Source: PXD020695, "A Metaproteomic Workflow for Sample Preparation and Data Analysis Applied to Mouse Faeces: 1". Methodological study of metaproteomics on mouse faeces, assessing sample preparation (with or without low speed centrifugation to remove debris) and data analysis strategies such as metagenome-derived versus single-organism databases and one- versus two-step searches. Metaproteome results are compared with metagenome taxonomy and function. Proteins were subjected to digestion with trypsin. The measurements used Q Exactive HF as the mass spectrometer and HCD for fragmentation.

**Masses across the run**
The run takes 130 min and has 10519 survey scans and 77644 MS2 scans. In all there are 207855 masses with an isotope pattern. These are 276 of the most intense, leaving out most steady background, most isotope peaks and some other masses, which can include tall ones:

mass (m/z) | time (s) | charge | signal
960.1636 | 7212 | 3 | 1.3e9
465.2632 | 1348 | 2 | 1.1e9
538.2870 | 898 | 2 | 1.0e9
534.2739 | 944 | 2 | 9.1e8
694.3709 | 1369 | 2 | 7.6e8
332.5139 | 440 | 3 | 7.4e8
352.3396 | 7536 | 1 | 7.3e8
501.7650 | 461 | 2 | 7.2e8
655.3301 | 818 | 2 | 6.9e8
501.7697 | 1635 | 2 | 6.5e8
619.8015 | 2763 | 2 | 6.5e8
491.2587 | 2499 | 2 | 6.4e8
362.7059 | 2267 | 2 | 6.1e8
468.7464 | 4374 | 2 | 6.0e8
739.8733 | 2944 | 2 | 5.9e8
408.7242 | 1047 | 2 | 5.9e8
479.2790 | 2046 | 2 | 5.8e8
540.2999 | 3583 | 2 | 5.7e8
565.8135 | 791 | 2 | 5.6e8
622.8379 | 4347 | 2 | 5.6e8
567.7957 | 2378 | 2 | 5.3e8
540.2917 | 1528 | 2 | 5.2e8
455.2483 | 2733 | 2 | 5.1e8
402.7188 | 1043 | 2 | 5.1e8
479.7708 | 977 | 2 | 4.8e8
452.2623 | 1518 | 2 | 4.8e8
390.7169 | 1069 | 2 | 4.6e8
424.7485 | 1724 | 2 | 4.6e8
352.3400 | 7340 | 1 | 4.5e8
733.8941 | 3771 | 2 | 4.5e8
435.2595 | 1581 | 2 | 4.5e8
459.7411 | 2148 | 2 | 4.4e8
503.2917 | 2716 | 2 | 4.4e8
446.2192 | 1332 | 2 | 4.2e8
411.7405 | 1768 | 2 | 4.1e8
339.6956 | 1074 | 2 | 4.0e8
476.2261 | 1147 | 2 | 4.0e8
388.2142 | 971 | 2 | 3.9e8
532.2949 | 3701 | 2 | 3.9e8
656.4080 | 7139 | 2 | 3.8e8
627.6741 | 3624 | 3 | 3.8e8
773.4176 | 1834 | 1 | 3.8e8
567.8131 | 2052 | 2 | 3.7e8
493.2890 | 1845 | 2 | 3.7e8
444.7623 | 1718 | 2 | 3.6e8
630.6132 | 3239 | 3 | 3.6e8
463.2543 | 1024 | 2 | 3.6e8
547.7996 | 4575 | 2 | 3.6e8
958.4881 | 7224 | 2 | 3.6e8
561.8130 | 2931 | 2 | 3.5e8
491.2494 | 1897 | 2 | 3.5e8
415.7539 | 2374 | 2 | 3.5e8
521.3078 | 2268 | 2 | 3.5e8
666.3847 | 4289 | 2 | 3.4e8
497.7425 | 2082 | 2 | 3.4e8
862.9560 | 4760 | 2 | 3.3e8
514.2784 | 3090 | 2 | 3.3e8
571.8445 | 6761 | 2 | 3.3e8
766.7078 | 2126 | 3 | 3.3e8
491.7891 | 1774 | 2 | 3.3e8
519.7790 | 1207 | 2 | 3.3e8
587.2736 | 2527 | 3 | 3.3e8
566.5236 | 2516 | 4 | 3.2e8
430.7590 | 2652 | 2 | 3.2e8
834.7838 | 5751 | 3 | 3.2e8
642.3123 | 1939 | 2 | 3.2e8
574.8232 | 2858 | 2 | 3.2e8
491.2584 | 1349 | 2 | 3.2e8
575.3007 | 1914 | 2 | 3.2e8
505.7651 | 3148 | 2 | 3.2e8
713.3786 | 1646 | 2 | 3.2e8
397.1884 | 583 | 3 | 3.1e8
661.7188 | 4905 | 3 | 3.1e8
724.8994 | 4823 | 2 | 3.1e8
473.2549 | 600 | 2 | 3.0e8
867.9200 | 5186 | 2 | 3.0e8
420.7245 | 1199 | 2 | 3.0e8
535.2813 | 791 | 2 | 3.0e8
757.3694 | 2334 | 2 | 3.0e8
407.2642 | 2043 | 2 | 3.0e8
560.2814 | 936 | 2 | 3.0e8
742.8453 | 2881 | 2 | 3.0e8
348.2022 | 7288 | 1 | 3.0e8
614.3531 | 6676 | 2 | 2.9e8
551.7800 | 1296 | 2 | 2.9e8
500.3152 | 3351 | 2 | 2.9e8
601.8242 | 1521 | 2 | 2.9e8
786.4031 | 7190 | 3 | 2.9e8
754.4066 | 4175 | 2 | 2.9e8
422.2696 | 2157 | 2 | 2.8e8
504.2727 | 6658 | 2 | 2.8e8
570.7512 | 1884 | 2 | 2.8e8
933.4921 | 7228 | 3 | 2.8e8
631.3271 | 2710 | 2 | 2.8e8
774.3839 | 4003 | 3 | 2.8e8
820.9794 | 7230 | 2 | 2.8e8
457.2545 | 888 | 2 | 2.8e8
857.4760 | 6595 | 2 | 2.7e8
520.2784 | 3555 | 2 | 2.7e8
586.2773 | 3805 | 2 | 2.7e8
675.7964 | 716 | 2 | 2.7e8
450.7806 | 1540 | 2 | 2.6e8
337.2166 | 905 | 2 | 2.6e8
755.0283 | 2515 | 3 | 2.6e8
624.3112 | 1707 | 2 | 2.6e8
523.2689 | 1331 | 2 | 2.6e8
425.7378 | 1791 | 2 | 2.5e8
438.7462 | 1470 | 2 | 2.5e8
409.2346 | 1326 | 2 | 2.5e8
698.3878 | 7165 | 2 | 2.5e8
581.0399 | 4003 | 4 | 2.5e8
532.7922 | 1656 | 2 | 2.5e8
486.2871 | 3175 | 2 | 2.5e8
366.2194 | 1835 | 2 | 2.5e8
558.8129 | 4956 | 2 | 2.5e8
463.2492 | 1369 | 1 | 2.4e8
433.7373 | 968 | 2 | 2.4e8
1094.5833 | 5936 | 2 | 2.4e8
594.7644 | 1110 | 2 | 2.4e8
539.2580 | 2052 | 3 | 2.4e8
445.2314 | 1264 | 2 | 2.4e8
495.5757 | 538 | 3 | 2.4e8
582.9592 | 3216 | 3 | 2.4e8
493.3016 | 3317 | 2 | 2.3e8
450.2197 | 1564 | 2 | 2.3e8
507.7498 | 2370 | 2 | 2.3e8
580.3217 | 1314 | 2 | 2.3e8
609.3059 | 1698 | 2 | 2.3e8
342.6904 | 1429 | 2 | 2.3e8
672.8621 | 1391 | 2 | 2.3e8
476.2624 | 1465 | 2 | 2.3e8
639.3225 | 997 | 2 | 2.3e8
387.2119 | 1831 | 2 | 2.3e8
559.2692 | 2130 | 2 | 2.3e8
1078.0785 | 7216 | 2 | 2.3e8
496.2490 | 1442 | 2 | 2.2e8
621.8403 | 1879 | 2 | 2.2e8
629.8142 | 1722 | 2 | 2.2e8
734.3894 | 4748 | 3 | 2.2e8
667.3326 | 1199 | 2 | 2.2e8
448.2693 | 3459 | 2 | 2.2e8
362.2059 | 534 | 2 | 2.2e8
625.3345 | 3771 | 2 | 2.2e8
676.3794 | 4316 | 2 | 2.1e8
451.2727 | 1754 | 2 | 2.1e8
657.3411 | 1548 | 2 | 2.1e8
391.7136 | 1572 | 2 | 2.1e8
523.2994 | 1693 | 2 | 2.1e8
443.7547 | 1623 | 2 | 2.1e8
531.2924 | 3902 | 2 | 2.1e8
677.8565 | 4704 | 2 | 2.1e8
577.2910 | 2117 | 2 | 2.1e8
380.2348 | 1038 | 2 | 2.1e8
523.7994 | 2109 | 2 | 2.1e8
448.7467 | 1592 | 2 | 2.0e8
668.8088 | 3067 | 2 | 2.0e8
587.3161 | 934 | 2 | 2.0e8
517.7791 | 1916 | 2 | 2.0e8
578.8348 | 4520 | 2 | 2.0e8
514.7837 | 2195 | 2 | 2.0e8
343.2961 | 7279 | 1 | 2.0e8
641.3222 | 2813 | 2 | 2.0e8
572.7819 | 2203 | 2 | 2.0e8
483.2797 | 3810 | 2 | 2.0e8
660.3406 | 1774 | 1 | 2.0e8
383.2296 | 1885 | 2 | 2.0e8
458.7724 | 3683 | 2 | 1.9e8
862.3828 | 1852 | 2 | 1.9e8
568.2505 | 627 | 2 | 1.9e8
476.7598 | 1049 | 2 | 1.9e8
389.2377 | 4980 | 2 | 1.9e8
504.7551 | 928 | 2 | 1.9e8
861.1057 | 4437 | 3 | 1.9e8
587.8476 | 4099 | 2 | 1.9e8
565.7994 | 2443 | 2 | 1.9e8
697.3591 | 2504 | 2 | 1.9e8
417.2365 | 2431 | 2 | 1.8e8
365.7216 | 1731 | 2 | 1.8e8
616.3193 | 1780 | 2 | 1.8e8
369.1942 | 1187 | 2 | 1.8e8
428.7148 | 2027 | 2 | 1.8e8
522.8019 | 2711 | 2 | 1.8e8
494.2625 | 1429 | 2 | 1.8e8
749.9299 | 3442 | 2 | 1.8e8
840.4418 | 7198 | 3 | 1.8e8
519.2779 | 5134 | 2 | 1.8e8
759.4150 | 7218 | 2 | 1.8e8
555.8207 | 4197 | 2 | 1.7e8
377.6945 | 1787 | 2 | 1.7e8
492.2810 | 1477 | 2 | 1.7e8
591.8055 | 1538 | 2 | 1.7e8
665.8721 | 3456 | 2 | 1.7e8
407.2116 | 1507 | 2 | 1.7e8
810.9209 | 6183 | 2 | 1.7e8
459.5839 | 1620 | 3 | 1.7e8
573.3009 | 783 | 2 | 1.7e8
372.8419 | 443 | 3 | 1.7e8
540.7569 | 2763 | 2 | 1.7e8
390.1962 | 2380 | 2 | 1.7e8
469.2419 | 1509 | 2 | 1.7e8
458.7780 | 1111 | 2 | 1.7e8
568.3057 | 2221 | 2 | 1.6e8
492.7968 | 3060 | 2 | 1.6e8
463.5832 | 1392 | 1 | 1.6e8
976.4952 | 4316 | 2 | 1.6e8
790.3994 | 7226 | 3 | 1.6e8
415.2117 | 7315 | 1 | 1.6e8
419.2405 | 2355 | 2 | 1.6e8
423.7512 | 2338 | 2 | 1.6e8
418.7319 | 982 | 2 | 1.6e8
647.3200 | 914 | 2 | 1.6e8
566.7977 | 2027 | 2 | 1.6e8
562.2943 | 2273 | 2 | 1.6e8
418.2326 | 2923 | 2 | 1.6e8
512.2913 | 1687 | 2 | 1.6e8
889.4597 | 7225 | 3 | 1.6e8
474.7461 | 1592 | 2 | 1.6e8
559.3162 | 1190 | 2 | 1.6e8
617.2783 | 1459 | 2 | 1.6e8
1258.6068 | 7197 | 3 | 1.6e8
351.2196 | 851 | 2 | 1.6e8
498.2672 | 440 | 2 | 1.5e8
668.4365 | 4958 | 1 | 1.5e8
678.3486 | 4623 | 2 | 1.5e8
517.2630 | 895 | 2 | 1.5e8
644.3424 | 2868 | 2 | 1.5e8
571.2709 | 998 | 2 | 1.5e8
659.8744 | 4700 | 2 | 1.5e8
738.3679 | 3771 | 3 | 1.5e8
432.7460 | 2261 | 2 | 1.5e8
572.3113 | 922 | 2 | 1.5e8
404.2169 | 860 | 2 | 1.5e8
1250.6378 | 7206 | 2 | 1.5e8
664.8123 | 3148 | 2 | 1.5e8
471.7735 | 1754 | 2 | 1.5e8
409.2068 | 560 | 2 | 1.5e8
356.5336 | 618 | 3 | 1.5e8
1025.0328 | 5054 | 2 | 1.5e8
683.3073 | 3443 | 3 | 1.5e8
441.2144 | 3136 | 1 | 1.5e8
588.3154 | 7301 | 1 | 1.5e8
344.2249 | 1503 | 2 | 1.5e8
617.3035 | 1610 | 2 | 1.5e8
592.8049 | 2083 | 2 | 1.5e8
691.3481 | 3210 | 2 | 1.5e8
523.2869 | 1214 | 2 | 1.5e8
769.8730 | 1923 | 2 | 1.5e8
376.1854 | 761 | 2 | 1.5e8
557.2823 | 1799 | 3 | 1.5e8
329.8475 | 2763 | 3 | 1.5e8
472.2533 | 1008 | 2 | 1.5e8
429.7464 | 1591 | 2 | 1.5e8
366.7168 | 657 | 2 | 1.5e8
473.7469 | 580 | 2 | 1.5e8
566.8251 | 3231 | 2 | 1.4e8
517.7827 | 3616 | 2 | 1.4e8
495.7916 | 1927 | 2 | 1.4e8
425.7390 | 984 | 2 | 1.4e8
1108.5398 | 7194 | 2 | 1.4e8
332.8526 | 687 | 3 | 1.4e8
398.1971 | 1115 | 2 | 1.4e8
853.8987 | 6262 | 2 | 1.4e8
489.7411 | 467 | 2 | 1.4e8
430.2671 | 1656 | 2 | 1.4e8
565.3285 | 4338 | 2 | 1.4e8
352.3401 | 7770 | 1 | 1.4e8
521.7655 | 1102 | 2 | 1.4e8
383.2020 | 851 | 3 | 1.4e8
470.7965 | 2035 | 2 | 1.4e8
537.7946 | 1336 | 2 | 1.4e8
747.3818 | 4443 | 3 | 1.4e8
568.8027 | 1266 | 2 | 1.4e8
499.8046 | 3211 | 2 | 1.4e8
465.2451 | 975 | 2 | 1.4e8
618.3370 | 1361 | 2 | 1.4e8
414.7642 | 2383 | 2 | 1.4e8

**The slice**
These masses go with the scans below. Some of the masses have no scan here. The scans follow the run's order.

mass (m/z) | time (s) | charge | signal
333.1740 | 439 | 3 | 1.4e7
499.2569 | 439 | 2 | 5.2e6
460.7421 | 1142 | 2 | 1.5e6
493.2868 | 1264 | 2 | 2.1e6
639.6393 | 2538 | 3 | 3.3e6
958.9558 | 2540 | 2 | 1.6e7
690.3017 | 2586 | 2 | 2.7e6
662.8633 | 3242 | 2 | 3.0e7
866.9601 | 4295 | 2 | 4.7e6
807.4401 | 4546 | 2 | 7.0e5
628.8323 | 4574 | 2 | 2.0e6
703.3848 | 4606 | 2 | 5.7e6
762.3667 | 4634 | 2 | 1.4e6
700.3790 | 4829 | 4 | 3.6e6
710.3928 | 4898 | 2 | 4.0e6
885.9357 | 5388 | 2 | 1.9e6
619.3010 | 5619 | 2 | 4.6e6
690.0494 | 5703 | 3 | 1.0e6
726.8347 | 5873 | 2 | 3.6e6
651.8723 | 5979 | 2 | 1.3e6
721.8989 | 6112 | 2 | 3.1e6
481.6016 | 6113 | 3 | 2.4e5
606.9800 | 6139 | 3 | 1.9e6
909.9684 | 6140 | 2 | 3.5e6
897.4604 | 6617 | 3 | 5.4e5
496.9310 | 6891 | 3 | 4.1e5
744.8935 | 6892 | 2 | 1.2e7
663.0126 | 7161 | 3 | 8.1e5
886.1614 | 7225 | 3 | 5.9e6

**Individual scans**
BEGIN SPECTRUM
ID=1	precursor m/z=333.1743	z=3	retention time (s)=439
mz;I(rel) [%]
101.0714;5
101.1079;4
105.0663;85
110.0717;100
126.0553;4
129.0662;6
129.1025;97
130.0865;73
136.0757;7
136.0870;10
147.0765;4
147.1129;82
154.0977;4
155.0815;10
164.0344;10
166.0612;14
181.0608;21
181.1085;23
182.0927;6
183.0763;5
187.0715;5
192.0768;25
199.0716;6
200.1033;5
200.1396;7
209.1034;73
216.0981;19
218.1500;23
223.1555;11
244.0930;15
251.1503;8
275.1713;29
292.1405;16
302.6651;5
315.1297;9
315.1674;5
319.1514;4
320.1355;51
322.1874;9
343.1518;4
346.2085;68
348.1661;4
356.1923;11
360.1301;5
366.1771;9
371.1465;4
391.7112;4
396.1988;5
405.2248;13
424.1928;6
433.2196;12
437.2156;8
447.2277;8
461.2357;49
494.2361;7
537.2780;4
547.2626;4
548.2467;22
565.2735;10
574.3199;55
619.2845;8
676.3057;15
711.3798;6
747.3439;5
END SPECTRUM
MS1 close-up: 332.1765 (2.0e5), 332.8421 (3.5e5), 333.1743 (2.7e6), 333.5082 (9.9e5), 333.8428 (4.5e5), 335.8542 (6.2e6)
Sequence: SQAHIDAGAK (0.99)
What each peak is: 101.0714: Imm-Q, 101.1079: Imm-K, 110.0717: Imm-H, 129.0662: internal AG, 129.1025: y1-H2O, 130.0865: y1-NH3, 147.1129: y1, 181.1085: internal AH-CO, 187.0715: internal DA, 199.0716: b2-NH3, 200.1033: internal QA, 200.1396: y2-H2O, 209.1034: internal AH, 216.0981: b2, 218.1500: y2, 223.1555: internal HI-CO, 244.0930: internal DAG, 251.1503: internal HI, 275.1713: y3, 315.1297: internal DAGA, 322.1874: internal AHI, 346.2085: y4, 356.1923: y7²⁺, 366.1771: internal HID, 391.7112: y8²⁺, 396.1988: a4, 424.1928: b4, 437.2156: internal AHID, 447.2277: y9-NH3²⁺, 461.2357: y5, 537.2780: b5, 574.3199: y6, 711.3798: y7

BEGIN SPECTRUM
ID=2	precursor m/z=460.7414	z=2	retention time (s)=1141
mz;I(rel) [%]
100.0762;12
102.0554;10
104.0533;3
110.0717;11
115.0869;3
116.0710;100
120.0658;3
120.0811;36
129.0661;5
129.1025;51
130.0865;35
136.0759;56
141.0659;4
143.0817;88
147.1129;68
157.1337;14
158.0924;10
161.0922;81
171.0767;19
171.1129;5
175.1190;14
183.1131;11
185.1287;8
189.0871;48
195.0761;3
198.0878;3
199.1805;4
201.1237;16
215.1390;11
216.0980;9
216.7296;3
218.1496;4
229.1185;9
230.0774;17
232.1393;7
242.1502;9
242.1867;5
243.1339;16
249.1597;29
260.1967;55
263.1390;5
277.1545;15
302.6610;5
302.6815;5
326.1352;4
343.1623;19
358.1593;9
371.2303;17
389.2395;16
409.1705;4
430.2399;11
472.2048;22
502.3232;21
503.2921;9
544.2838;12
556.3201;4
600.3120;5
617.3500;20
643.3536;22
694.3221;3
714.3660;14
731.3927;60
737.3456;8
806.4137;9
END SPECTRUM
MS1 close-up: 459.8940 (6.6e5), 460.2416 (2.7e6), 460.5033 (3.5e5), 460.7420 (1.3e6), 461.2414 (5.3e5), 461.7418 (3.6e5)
Sequence: STNDLELK via the M+1 peak (0.99)
What each peak is: 102.0554: Imm-E, 129.1025: y1-H2O, 130.0865: y1-NH3, 147.1129: y1, 161.0922: a2, 171.0767: b2-H2O, 189.0871: b2, 242.1867: y2-H2O, 260.1967: y2, 343.1623: internal NDL, 358.1593: internal DLE, 371.2303: y3-H2O, 389.2395: y3, 472.2048: internal NDLE, 502.3232: y4, 617.3500: y5, 714.3660: y6-NH3, 731.3927: y6

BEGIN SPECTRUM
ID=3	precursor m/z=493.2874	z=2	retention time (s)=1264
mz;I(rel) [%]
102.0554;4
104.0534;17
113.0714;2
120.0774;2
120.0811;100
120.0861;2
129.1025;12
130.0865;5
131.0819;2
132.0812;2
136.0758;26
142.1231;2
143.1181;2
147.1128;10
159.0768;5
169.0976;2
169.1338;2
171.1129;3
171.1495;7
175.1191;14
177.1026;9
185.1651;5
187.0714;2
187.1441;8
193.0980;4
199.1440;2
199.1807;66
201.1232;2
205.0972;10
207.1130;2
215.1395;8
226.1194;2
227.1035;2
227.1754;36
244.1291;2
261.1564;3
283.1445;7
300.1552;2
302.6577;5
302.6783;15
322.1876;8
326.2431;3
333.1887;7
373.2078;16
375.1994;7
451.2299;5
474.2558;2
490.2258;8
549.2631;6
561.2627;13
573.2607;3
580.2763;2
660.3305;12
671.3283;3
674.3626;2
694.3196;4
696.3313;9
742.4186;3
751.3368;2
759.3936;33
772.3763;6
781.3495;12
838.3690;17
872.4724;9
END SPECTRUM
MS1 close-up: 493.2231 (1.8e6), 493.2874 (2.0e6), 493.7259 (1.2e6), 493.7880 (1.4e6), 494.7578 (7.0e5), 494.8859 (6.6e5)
Sequence: ILVVADNNK (0.99)
What each peak is: 129.1025: y1-H2O, 130.0865: y1-NH3, 147.1128: y1, 199.1807: a2, 227.1754: b2, 244.1291: y2-NH3, 261.1564: y2, 326.2431: b3, 375.1994: y3, 490.2258: y4, 561.2627: y5, 660.3305: y6, 759.3936: y7

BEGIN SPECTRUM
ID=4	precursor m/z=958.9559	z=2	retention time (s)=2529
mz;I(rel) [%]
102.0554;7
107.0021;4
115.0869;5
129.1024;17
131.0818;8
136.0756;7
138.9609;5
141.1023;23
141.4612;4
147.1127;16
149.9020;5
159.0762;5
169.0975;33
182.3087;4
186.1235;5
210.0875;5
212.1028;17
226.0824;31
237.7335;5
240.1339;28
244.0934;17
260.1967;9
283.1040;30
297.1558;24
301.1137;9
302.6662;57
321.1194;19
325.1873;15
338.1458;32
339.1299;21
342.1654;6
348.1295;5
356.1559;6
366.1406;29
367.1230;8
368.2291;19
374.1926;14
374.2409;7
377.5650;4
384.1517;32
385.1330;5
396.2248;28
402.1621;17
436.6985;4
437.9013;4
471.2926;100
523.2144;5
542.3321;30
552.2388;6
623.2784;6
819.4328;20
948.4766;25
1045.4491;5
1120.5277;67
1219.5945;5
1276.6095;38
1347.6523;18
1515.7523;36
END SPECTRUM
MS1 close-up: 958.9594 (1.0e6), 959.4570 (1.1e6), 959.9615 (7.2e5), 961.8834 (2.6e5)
Sequence: ENGTPAAGVGDEGGYAPNLK (0.99)
What each peak is: 102.0554: a1, 129.1024: y1-H2O, 131.0818: internal GT-CO, 136.0756: Imm-Y, 141.1023: internal PA-CO, 147.1127: y1, 159.0762: internal GT, 169.0975: internal PA, 212.1028: internal PN, 226.0824: b2-H2O, 240.1339: internal PAA, 244.0934: b2, 260.1967: y2, 283.1040: b3-H2O, 297.1558: internal PAAG, 301.1137: b3, 325.1873: internal PNL, 374.2409: y3, 384.1517: b4-H2O, 385.1330: b4-NH3, 396.2248: internal APNL, 402.1621: b4, 471.2926: y4, 542.3321: y5, 552.2388: b6-H2O, 623.2784: b7-H2O, 819.4328: y8, 948.4766: y9, 1120.5277: y11, 1219.5945: y12, 1276.6095: y13, 1347.6523: y14, 1515.7523: y16

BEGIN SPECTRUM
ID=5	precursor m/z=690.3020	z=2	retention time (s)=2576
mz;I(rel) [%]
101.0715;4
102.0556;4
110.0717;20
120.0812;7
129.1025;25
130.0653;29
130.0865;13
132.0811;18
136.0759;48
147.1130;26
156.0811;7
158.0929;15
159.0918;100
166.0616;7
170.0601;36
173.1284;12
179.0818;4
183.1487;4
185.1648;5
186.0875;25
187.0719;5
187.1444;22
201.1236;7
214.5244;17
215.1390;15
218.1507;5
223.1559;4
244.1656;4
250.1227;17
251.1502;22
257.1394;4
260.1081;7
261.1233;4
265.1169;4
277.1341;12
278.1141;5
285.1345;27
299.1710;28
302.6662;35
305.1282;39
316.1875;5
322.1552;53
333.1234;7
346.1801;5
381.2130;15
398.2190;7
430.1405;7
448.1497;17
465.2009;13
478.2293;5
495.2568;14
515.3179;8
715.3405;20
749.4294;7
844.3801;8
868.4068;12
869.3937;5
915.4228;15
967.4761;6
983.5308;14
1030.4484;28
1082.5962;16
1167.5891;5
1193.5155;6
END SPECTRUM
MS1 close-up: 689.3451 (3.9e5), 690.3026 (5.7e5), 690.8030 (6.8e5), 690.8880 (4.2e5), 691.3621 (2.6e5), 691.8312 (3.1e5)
Sequence: WYDAEGYNYAK (0.99)
What each peak is: 102.0556: Imm-E, 129.1025: y1-H2O, 130.0865: y1-NH3, 136.0759: Imm-Y, 147.1130: y1, 159.0918: Imm-W, 201.1236: y2-NH3, 218.1507: y2, 322.1552: a2, 381.2130: y3, 478.2293: y4-NH3, 495.2568: y4, 715.3405: y6, 844.3801: y7, 915.4228: y8, 1030.4484: y9, 1193.5155: y10

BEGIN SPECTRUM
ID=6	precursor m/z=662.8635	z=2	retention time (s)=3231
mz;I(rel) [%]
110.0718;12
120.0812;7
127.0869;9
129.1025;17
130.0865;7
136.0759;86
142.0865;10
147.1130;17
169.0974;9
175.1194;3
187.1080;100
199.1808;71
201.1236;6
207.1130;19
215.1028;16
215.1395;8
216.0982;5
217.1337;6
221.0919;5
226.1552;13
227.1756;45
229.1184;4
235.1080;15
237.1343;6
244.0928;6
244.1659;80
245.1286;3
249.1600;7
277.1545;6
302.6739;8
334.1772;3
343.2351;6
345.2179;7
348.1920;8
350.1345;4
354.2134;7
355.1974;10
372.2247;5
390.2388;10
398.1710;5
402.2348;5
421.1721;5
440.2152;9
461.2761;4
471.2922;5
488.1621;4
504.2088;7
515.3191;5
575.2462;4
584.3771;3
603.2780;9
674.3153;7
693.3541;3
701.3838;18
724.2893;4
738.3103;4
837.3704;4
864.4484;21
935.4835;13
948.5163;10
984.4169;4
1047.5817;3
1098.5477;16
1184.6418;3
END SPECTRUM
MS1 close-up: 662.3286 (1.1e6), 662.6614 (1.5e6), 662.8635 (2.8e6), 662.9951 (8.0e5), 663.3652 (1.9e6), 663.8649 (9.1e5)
Sequence: LLYAYGEATVPK (0.99)
What each peak is: 129.1025: y1-H2O, 130.0865: y1-NH3, 136.0759: Imm-Y, 147.1130: y1, 199.1808: a2, 201.1236: internal TV, 207.1130: internal YA-CO, 221.0919: internal YG, 226.1552: y2-H2O, 227.1756: b2, 235.1080: internal YA, 244.1659: y2, 249.1600: internal LY-CO, 277.1545: internal LY, 343.2351: y3, 348.1920: internal LYA, 350.1345: internal YGE, 372.2247: b3-H2O, 390.2388: b3, 398.1710: internal YAY, 421.1721: internal AYGE, 461.2761: b4, 515.3191: y5, 701.3838: y7, 864.4484: y8, 935.4835: y9, 1098.5477: y10

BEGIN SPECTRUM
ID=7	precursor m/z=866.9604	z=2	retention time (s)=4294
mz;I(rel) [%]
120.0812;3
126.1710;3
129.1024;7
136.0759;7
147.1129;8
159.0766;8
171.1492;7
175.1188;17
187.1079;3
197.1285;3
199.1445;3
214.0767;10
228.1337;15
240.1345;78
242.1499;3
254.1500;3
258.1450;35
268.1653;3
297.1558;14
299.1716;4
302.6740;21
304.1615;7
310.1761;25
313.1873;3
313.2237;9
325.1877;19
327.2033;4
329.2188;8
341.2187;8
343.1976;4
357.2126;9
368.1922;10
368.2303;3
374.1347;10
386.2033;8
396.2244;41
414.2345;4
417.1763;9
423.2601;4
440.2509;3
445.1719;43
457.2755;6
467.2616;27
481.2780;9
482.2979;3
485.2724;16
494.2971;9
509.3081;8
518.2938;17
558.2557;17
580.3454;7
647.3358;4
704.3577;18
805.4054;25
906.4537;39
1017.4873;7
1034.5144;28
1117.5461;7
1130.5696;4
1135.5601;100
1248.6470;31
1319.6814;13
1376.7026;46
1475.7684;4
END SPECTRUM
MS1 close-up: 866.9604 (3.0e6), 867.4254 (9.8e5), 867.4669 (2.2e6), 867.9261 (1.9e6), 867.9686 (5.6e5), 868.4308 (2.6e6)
Sequence: ASVVGAITQTTGETLER (0.99)
What each peak is: 159.0766: b2, 171.1492: internal VV-CO, 175.1188: y1, 187.1079: internal SV, 199.1445: internal VV, 228.1337: internal VGA, 240.1345: b3-H2O, 242.1499: internal GAI, 258.1450: b3, 304.1615: y2, 325.1877: internal ITQ-H2O, 327.2033: internal VVGA, 329.2188: a4, 341.2187: internal VGAI, 343.1976: internal ITQ, 357.2126: b4, 396.2244: b5-H2O, 414.2345: b5, 457.2755: a6, 467.2616: b6-H2O, 485.2724: b6, 518.2938: y4, 580.3454: b7-H2O, 647.3358: y5, 704.3577: y6, 805.4054: y7, 906.4537: y8, 1017.4873: y9-NH3, 1034.5144: y9, 1117.5461: y10-H2O, 1135.5601: y10, 1248.6470: y11, 1319.6814: y12, 1376.7026: y13, 1475.7684: y14

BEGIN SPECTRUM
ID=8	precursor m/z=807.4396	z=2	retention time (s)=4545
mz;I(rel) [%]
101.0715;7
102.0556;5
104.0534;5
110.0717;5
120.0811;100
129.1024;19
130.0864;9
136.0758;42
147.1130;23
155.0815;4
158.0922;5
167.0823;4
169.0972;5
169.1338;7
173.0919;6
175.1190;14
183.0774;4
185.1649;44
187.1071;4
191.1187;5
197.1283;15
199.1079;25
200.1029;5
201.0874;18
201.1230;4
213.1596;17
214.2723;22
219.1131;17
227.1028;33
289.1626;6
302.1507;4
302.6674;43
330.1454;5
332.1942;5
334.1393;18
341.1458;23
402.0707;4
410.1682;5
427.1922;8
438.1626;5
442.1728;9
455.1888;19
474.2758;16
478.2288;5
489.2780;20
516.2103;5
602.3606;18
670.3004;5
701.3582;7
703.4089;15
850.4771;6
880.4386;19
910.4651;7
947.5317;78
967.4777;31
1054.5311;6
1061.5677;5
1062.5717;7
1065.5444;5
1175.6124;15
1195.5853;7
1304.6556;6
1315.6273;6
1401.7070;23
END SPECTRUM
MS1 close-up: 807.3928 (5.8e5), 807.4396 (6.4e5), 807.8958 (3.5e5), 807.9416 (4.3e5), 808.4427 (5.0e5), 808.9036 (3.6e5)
Sequence: VIPENNPFTLTVNR (0.99)
What each peak is: 102.0556: Imm-E, 120.0811: Imm-F, 158.0922: y1-NH3, 175.1190: y1, 185.1649: a2, 199.1079: internal PE-CO, 201.1230: internal TV, 213.1596: b2, 227.1028: internal PE, 289.1626: y2, 341.1458: internal PEN, 455.1888: internal PENN, 489.2780: y4, 602.3606: y5, 701.3582: y12²⁺, 703.4089: y6, 850.4771: y7, 947.5317: y8, 1061.5677: y9, 1062.5717: y9+i, 1175.6124: y10, 1304.6556: y11, 1401.7070: y12

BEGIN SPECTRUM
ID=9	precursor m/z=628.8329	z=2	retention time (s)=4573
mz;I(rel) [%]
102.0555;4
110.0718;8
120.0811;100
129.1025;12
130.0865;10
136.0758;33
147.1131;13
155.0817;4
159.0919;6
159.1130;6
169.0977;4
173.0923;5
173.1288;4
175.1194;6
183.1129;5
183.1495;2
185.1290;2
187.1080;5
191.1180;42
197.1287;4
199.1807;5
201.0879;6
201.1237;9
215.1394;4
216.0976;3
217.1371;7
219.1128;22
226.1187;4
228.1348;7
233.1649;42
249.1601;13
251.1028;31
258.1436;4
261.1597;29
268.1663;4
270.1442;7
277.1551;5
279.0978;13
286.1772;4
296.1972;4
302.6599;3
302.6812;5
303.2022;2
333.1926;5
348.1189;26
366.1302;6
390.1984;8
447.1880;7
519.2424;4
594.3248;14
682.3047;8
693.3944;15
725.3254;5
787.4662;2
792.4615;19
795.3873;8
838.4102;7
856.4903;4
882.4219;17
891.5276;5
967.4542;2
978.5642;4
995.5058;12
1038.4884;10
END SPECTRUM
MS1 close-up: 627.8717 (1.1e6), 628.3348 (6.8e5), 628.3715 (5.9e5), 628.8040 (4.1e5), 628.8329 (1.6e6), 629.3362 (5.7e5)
Sequence: DYSVVVGSFGVK (0.99)
What each peak is: 120.0811: Imm-F, 129.1025: y1-H2O, 130.0865: y1-NH3, 136.0758: Imm-Y, 147.1131: y1, 159.1130: internal SV-CO, 169.0977: internal SV-H2O, 187.1080: internal SV, 251.1028: a2, 279.0978: b2, 286.1772: y3-NH3, 303.2022: y3, 348.1189: b3-H2O, 366.1302: b3, 447.1880: b4-H2O, 594.3248: y6, 693.3944: y7, 792.4615: y8, 891.5276: y9, 978.5642: y10

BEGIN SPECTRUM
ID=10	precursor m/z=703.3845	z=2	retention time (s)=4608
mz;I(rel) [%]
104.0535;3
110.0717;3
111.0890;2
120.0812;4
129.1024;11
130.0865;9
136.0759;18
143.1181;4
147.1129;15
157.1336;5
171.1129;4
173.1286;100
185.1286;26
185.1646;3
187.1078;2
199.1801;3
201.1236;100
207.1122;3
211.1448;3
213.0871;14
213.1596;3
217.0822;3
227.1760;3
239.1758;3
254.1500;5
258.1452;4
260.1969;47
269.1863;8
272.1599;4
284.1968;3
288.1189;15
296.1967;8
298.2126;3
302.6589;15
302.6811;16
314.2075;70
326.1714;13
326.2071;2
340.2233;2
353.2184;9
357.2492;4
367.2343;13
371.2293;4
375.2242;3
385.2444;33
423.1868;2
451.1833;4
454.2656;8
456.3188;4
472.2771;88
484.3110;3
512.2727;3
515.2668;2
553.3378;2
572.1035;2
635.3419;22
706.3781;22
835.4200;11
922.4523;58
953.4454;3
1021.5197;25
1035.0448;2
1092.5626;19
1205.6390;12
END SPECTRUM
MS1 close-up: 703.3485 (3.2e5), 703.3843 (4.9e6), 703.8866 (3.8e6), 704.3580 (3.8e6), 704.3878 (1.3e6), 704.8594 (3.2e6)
Sequence: SLLAVSEAYPDLK (0.99)
What each peak is: 129.1024: y1-H2O, 130.0865: y1-NH3, 136.0759: Imm-Y, 143.1181: internal AV-CO, 147.1129: y1, 157.1336: internal LA-CO, 171.1129: internal AV, 173.1286: a2, 185.1286: internal LA, 187.1078: internal VS, 199.1801: internal LL-CO, 201.1236: b2, 213.0871: internal PD, 217.0822: internal SE, 227.1760: internal LL, 258.1452: internal AVS, 260.1969: y2, 284.1968: internal LAV, 288.1189: internal SEA, 296.1967: b3-H2O, 298.2126: internal LLA, 314.2075: b3, 326.1714: internal PDL, 357.2492: a4, 367.2343: b4-H2O, 371.2293: internal LAVS, 375.2242: y3, 385.2444: b4, 451.1833: internal SEAY, 454.2656: y4-H2O, 456.3188: a5, 472.2771: y4, 484.3110: b5, 553.3378: b6-H2O, 635.3419: y5, 706.3781: y6, 835.4200: y7, 922.4523: y8, 1021.5197: y9, 1092.5626: y10, 1205.6390: y11

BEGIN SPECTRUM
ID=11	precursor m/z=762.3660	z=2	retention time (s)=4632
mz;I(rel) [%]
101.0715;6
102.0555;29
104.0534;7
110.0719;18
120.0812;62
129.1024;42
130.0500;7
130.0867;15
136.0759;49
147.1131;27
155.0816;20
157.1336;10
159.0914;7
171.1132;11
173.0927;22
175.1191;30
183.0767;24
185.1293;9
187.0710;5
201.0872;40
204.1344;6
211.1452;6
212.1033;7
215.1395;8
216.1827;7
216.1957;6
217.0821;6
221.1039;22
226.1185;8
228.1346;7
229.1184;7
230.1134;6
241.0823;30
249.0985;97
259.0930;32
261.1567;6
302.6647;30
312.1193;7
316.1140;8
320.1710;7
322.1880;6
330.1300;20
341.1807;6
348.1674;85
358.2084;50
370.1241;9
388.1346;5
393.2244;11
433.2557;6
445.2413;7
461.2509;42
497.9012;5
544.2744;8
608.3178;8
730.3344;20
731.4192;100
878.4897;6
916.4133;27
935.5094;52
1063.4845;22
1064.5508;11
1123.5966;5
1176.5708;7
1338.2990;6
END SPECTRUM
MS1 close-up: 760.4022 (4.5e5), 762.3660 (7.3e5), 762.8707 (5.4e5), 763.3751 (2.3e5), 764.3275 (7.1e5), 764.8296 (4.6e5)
Sequence: (pyro)-QHVLFWADGEPNK (0.90)
What each peak is: 101.0715: Imm-Q, 102.0555: Imm-E, 110.0719: Imm-H, 120.0812: Imm-F, 129.1024: y1-H2O, 130.0867: y1-NH3, 147.1131: y1, 159.0914: Imm-W, 187.0710: internal AD, 212.1033: internal PN, 221.1039: a2, 249.0985: b2, 261.1567: y2, 320.1710: a3, 341.1807: y3-NH3, 348.1674: b3, 358.2084: y3, 433.2557: a4, 461.2509: b4, 544.2744: y5, 608.3178: b5, 730.3344: y7, 916.4133: y8, 1063.4845: y9, 1176.5708: y10

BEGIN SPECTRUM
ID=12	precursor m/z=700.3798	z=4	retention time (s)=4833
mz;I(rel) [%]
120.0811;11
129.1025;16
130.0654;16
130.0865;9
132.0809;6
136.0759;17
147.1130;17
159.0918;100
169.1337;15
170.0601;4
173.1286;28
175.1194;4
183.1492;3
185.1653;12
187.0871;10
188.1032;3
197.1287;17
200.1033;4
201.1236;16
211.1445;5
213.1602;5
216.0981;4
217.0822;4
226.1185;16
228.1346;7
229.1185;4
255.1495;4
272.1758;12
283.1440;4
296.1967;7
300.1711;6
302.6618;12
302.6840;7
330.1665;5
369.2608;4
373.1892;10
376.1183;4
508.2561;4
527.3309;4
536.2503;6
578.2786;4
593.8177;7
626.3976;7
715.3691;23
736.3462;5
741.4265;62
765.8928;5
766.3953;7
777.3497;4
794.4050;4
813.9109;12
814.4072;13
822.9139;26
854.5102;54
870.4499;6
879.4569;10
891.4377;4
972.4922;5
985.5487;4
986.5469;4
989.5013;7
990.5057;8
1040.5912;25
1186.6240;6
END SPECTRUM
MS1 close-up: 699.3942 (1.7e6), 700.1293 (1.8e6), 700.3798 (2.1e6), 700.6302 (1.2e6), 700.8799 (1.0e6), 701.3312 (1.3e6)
Sequence: RLVTGVDIWLNTPTRPLEASGTSGEK via the M+1 peak (0.90)
What each peak is: 129.1025: y1-H2O, 130.0865: y1-NH3, 147.1130: y1, 159.0918: Imm-W, 173.1286: internal VT-CO, 183.1492: internal PL-CO, 185.1653: internal LV-CO, 188.1032: internal NT-CO, 201.1236: internal VT, 211.1445: internal PL, 213.1602: internal LV, 216.0981: internal NT, 228.1346: internal LN, 229.1185: internal DI, 272.1758: internal IW-CO, 300.1711: internal IW, 369.2608: b3, 527.3309: b5, 578.2786: y6, 626.3976: b6, 715.3691: y14²⁺, 736.3462: y8, 741.4265: b7, 765.8928: y15²⁺, 766.3953: y15²⁺+i, 813.9109: y16-H2O²⁺, 814.4072: y16-NH3²⁺, 822.9139: y16²⁺, 854.5102: b8, 870.4499: y17-H2O²⁺, 879.4569: y17²⁺, 972.4922: y18²⁺, 1040.5912: b9

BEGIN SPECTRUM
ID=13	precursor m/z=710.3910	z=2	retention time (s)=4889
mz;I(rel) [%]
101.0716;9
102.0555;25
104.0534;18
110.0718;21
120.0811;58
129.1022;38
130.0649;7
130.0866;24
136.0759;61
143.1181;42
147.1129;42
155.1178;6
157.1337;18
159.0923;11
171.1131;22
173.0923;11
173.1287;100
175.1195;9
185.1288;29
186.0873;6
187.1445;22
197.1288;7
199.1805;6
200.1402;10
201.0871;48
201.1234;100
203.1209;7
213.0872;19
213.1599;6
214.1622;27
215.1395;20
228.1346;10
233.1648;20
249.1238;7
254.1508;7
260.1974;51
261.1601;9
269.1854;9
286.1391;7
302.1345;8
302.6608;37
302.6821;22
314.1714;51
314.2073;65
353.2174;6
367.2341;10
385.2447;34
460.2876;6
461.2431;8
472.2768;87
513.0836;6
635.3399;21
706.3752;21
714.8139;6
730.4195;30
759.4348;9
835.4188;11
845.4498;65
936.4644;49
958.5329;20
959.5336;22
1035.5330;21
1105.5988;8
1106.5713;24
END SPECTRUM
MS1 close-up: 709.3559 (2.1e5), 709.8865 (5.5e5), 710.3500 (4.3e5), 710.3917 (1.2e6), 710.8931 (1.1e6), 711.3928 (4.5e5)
Relative to scan 10, the neutral mass is about 14.01 Da heavier. The peaks in common include that scan's b2, b3, b4, y1, y2, y4, y5 and y6. Shifted by that mass: scan 10's y8 to 936.4644, y9 to 1035.5330, y10 to 1106.5713.
Sequence: SLLAVSE(me)AYPDLK (0.75)
What each peak is: 129.1022: y1-H2O, 130.0866: y1-NH3, 136.0759: Imm-Y, 143.1181: internal AV-CO, 147.1129: y1, 157.1337: internal LA-CO, 171.1131: internal AV, 173.1287: a2, 185.1288: internal LA, 201.1234: b2, 213.0872: internal PD, 260.1974: y2, 302.1345: internal SE(me)A, 314.2073: b3, 367.2341: b4-H2O, 385.2447: b4, 472.2768: y4, 635.3399: y5, 706.3752: y6, 936.4644: y8, 1035.5330: y9, 1106.5713: y10

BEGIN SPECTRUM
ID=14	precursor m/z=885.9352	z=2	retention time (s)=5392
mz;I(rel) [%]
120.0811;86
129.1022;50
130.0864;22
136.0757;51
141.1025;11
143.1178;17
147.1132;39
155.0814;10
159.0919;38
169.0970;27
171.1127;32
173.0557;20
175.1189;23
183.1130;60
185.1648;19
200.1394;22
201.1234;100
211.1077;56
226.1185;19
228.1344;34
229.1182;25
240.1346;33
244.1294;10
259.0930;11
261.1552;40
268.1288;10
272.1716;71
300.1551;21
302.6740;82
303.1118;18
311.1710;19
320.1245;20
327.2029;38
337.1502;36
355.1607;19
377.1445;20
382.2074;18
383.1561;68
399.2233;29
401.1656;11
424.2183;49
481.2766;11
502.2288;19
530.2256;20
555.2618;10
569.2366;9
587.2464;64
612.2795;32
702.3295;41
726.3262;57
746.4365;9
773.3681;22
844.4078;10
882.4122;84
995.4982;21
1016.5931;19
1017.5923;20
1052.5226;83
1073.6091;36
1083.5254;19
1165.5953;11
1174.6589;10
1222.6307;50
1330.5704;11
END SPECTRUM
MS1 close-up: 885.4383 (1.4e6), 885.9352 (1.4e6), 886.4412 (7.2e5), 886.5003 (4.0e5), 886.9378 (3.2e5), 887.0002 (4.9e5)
Sequence: EVGDFGLGLGVNGMYNK via the M+1 peak (0.99)
What each peak is: 120.0811: Imm-F, 129.1022: y1-H2O, 130.0864: y1-NH3, 136.0757: Imm-Y, 143.1178: internal GL-CO, 147.1132: y1, 171.1127: internal GL, 173.0557: internal GD, 201.1234: a2, 211.1077: b2-H2O, 228.1344: internal GLG, 229.1182: b2, 244.1294: y2-NH3, 261.1552: y2, 268.1288: b3-H2O, 303.1118: internal NGM, 320.1245: internal GDF, 327.2029: internal GLGV, 377.1445: internal GDFG, 383.1561: b4-H2O, 401.1656: b4, 424.2183: y3, 530.2256: b5-H2O, 555.2618: y4, 587.2464: b6-H2O, 612.2795: y5, 726.3262: y6, 882.4122: y8, 995.4982: y9, 1052.5226: y10, 1165.5953: y11, 1222.6307: y12

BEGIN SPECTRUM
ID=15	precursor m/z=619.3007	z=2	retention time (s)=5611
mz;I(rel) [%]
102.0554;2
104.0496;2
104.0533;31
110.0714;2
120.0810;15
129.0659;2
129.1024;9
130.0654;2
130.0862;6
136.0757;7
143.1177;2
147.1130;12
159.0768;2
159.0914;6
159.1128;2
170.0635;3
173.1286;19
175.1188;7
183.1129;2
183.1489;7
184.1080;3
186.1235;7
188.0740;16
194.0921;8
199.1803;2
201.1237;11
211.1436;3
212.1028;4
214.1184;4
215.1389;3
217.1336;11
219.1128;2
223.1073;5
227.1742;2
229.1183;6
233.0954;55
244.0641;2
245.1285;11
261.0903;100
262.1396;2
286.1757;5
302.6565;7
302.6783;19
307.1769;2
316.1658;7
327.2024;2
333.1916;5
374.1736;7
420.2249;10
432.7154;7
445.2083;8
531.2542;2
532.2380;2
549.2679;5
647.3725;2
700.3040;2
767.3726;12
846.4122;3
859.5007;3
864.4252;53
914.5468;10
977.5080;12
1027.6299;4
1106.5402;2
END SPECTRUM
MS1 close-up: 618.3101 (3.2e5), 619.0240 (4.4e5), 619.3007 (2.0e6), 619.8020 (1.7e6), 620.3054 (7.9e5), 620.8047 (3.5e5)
Sequence: MELPFAESWK (0.99)
What each peak is: 102.0554: Imm-E, 104.0533: Imm-M, 120.0810: Imm-F, 129.1024: y1-H2O, 130.0862: y1-NH3, 147.1130: y1, 159.0914: Imm-W, 183.1489: internal LP-CO, 211.1436: internal LP, 217.1336: internal PF-CO, 219.1128: internal FA, 233.0954: a2, 245.1285: internal PF, 261.0903: b2, 316.1658: y2-NH3, 333.1916: y2, 374.1736: b3, 420.2249: y3, 432.7154: y7²⁺, 445.2083: internal PFAE, 531.2542: y4-H2O, 532.2380: y4-NH3, 549.2679: y4, 767.3726: y6, 846.4122: y7-H2O, 864.4252: y7, 977.5080: y8

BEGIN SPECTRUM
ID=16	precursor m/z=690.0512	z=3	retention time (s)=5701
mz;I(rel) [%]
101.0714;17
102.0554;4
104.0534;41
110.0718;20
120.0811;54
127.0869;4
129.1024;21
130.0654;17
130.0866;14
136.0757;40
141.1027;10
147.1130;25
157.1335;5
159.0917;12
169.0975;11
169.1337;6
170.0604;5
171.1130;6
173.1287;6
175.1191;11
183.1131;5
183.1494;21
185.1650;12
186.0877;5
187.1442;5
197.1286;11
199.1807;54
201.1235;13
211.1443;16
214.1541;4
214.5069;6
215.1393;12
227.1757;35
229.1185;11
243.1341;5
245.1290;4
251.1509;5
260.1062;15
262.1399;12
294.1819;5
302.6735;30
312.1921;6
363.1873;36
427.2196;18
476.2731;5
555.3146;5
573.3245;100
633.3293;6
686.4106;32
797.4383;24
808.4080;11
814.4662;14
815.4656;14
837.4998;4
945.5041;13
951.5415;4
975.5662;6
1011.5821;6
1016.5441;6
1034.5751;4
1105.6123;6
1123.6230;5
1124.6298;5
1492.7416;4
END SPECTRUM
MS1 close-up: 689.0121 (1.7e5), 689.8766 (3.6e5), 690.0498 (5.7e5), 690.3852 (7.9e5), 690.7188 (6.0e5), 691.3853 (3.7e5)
Sequence: LLVIHNFGGTAMQLPLTDK (0.99)
What each peak is: 101.0714: Imm-Q, 104.0534: Imm-M, 110.0718: Imm-H, 120.0811: Imm-F, 129.1024: y1-H2O, 130.0866: y1-NH3, 147.1130: y1, 183.1494: internal LP-CO, 187.1442: internal LT-CO, 197.1286: internal LT-H2O, 199.1807: a2, 211.1443: internal LP, 215.1393: internal LT, 227.1757: b2, 251.1509: internal IH, 260.1062: internal MQ, 262.1399: y2, 294.1819: internal PLT-H2O, 312.1921: internal PLT, 363.1873: y3, 427.2196: internal PLTD, 476.2731: y4, 555.3146: y5-H2O, 573.3245: y5, 686.4106: y6, 797.4383: y7-NH3, 814.4662: y7, 815.4656: y7+i, 837.4998: b7, 945.5041: y8, 951.5415: b9, 1016.5441: y9, 1034.5751: b10-H2O, 1105.6123: b11-H2O, 1123.6230: b11, 1124.6298: b11+i, 1492.7416: y14

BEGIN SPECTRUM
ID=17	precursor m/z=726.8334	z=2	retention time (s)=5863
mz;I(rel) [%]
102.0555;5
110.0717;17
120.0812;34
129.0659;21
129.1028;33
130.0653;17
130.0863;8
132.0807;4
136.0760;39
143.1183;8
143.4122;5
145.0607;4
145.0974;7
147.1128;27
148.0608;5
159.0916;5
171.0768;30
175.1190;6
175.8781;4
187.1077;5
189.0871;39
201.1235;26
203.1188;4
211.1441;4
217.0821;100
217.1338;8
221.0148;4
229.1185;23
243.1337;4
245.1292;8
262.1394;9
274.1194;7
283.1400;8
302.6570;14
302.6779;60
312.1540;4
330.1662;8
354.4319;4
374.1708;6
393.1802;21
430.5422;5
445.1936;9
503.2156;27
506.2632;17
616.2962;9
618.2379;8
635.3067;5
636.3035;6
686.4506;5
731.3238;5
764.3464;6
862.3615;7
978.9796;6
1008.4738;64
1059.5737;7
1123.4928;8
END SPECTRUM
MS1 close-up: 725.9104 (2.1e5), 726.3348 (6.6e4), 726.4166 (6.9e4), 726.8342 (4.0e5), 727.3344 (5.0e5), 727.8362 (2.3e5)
Sequence: TDIDPFEEIMDK (0.99)
What each peak is: 102.0555: Imm-E, 120.0812: Imm-F, 129.1028: y1-H2O, 130.0863: y1-NH3, 147.1128: y1, 189.0871: a2, 201.1235: internal DI-CO, 217.0821: b2, 217.1338: internal PF-CO, 229.1185: internal DI, 243.1337: internal EI, 245.1292: internal PF, 262.1394: y2, 312.1540: b3-H2O, 330.1662: b3, 374.1708: internal PFE, 393.1802: y3, 445.1936: b4, 503.2156: internal PFEE, 506.2632: y4, 616.2962: internal PFEEI, 635.3067: y5, 764.3464: y6, 1008.4738: y8, 1123.4928: y9

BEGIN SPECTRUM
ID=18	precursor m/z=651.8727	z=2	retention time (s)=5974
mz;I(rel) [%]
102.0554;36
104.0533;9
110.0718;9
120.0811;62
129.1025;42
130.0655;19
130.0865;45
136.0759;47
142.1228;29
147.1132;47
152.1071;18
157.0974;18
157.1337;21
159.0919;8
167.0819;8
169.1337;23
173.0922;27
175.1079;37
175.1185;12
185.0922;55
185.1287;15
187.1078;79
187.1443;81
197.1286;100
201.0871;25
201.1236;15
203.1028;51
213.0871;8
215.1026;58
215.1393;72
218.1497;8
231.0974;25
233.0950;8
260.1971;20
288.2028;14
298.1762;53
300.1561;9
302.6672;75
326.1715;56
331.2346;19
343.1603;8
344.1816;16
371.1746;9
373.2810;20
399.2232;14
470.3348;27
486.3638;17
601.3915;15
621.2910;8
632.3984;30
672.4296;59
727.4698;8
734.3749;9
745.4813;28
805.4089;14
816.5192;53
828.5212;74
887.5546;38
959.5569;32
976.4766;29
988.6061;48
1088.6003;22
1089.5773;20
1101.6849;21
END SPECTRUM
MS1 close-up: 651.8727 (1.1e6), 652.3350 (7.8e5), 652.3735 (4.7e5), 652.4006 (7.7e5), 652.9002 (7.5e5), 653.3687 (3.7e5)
Sequence: LTEMGVADILLK (0.99)
What each peak is: 102.0554: Imm-E, 104.0533: Imm-M, 129.1025: y1-H2O, 130.0865: y1-NH3, 147.1132: y1, 187.1443: a2, 197.1286: b2-H2O, 215.1393: b2, 260.1971: y2, 300.1561: internal ADI, 326.1715: b3-H2O, 343.1603: internal GVAD, 344.1816: b3, 373.2810: y3, 399.2232: internal VADI, 486.3638: y4, 601.3915: y5, 672.4296: y6, 828.5212: y8, 959.5569: y9, 1088.6003: y10
Likely co-fragmented peptide: TTLTAAITTVLAK (2+, m/z 652.40): 203.1028: b2, 218.1497: y2, 331.2346: y3, 632.3984: y6, 745.4813: y7, 816.5192: y8, 887.5546: y9, 988.6061: y10, 1101.6849: y11

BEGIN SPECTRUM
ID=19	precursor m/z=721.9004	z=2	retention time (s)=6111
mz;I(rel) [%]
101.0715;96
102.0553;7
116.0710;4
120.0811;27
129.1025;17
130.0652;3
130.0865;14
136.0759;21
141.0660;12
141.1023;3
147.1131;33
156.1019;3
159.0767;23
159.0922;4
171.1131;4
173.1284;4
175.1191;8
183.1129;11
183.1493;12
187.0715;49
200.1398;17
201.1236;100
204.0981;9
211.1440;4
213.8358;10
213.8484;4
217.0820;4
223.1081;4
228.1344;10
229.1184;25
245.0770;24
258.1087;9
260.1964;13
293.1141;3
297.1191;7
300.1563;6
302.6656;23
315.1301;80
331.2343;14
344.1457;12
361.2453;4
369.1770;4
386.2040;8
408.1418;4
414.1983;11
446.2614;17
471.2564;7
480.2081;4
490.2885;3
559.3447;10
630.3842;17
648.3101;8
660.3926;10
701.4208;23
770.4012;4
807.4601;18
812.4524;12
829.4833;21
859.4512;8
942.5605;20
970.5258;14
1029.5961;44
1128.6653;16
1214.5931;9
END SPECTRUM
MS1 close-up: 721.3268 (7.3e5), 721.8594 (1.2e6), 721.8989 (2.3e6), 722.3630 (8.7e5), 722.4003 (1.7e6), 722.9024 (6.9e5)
Sequence: GEQVSLQAALDALK (0.99)
What each peak is: 101.0715: Imm-Q, 102.0553: Imm-E, 129.1025: y1-H2O, 130.0865: y1-NH3, 147.1131: y1, 159.0767: a2, 173.1284: internal SL-CO, 183.1129: internal SL-H2O, 187.0715: b2, 200.1398: internal QV-CO, 201.1236: internal SL, 228.1344: internal QV, 229.1184: internal LD, 258.1087: internal EQ, 260.1964: y2, 297.1191: b3-H2O, 300.1563: internal ALD, 315.1301: b3, 331.2343: y3, 386.2040: a4, 414.1983: b4, 446.2614: y4, 559.3447: y5, 630.3842: y6, 701.4208: y7, 812.4524: y8-NH3, 829.4833: y8, 942.5605: y9, 1029.5961: y10, 1128.6653: y11

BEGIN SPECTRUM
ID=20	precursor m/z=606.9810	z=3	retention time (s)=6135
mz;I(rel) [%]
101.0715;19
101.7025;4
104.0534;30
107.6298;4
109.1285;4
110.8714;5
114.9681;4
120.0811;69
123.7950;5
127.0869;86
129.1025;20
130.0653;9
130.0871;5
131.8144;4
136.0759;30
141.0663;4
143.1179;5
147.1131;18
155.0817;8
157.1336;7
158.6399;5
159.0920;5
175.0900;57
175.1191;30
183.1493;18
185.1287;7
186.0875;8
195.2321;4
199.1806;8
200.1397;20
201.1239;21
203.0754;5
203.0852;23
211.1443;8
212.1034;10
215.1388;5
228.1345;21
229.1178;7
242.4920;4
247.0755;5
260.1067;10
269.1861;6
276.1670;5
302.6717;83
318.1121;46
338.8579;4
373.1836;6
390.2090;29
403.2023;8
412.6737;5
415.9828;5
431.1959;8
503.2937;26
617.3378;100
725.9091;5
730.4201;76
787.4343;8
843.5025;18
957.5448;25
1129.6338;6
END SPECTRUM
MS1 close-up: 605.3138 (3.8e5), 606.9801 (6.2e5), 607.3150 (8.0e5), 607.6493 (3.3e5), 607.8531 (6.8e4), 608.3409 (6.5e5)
Sequence: AMDIMQTANILNINTR (0.99)
What each peak is: 101.0715: Imm-Q, 104.0534: Imm-M, 175.0900: a2, 175.1191: y1, 186.0875: internal AN, 200.1397: internal NI-CO, 201.1239: internal DI-CO, 203.0852: b2, 228.1345: internal NI, 229.1178: internal DI, 247.0755: internal MD, 260.1067: internal MQ, 276.1670: y2, 318.1121: b3, 373.1836: y3-NH3, 390.2090: y3, 403.2023: a4, 431.1959: b4, 503.2937: y4, 617.3378: y5, 730.4201: y6, 843.5025: y7, 957.5448: y8, 1129.6338: y10

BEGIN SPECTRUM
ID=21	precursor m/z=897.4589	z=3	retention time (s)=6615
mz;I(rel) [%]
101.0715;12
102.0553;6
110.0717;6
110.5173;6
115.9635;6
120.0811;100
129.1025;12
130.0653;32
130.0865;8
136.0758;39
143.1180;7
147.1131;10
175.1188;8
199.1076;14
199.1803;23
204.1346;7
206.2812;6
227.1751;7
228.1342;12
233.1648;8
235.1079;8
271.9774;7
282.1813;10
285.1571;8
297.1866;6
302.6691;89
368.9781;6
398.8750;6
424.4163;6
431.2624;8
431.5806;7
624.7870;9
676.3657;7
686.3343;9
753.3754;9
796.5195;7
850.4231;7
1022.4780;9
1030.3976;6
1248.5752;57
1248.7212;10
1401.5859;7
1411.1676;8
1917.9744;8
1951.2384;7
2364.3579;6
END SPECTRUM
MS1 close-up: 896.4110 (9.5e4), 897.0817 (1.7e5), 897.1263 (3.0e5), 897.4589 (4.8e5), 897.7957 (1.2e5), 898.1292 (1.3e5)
Sequence: LIDDGTAPVLVSFIPEDGSSSASINGK via the M+1 peak (0.90)
What each peak is: 102.0553: Imm-E, 120.0811: Imm-F, 129.1025: y1-H2O, 130.0865: y1-NH3, 147.1131: y1, 199.1803: a2, 204.1346: y2, 227.1751: b2, 228.1342: internal IN, 235.1079: internal SF, 285.1571: internal ING, 431.2624: y4, 624.7870: y13²⁺, 676.3657: y7, 686.3343: b7, 850.4231: y9, 1022.4780: y11, 1248.5752: y13

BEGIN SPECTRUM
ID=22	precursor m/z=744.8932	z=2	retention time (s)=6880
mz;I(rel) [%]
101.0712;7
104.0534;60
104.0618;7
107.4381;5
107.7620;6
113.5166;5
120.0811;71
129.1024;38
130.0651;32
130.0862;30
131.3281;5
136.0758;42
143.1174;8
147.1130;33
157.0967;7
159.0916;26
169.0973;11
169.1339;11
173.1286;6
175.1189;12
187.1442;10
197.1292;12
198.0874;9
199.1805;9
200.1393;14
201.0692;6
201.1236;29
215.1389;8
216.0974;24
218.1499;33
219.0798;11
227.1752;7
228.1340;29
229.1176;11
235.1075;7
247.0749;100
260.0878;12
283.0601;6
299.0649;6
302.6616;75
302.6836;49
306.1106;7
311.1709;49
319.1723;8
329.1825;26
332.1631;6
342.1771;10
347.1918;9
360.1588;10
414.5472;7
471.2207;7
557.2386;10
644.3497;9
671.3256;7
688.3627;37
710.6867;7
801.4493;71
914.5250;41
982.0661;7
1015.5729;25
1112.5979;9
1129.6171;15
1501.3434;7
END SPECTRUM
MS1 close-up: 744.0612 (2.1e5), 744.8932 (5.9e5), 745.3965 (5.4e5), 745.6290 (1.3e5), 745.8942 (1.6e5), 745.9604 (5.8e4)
Sequence: MDINTILNNLEAK (0.99)
What each peak is: 104.0534: Imm-M, 129.1024: y1-H2O, 130.0862: y1-NH3, 147.1130: y1, 187.1442: internal TI-CO, 197.1292: internal TI-H2O, 198.0874: internal NT-H2O, 199.1805: internal IL-CO, 200.1393: y2-H2O, 201.1236: y2-NH3, 215.1389: internal TI, 216.0974: internal NT, 218.1499: y2, 219.0798: a2, 227.1752: internal IL, 228.1340: internal IN, 229.1176: internal DI, 247.0749: b2, 329.1825: y3-H2O, 332.1631: a3, 342.1771: internal LNN, 347.1918: y3, 360.1588: b3, 471.2207: internal NNLE, 557.2386: b5-H2O, 688.3627: y6, 801.4493: y7, 914.5250: y8, 1015.5729: y9, 1112.5979: y10-NH3, 1129.6171: y10

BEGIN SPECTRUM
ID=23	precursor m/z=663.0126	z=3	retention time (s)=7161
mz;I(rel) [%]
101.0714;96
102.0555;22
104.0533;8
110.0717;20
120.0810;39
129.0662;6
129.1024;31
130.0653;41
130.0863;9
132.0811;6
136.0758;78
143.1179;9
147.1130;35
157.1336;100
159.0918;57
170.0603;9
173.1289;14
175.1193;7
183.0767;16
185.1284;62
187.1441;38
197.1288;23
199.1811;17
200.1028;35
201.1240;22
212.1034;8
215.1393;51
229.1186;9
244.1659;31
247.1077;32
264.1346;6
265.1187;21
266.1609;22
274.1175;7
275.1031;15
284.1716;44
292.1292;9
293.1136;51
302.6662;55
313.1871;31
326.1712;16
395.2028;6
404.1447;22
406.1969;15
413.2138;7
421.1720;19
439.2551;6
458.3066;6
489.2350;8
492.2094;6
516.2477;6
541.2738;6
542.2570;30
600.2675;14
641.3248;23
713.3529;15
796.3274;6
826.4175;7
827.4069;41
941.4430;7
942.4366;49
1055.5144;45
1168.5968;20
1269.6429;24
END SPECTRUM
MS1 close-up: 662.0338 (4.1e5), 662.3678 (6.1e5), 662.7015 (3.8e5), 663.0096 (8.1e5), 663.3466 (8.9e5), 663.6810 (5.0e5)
Sequence: no peptide assigned

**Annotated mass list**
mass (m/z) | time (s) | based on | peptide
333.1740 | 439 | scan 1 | SQAHIDAGAK
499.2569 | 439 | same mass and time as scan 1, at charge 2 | SQAHIDAGAK
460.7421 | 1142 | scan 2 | STNDLELK via the M+1 peak
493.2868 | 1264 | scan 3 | ILVVADNNK
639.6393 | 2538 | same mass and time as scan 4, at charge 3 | ENGTPAAGVGDEGGYAPNLK
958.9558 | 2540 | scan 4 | ENGTPAAGVGDEGGYAPNLK
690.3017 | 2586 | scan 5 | WYDAEGYNYAK
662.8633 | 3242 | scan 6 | LLYAYGEATVPK
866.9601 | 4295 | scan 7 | ASVVGAITQTTGETLER
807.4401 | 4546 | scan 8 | VIPENNPFTLTVNR
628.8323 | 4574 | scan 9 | DYSVVVGSFGVK
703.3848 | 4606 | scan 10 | SLLAVSEAYPDLK
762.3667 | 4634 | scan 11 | (pyro)-QHVLFWADGEPNK
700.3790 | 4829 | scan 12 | RLVTGVDIWLNTPTRPLEASGTSGEK via the M+1 peak
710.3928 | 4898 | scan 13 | SLLAVSE(me)AYPDLK (uncertain)
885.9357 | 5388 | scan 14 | EVGDFGLGLGVNGMYNK via the M+1 peak
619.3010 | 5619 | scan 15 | MELPFAESWK
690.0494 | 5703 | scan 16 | LLVIHNFGGTAMQLPLTDK
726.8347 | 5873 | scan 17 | TDIDPFEEIMDK
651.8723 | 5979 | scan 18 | LTEMGVADILLK
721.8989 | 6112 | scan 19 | GEQVSLQAALDALK
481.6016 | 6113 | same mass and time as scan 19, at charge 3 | GEQVSLQAALDALK
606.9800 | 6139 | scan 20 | AMDIMQTANILNINTR
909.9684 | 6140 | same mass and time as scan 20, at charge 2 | AMDIMQTANILNINTR
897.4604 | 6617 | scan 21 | LIDDGTAPVLVSFIPEDGSSSASINGK via the M+1 peak
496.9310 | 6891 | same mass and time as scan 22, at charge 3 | MDINTILNNLEAK
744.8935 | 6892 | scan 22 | MDINTILNNLEAK
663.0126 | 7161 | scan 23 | unlabelled
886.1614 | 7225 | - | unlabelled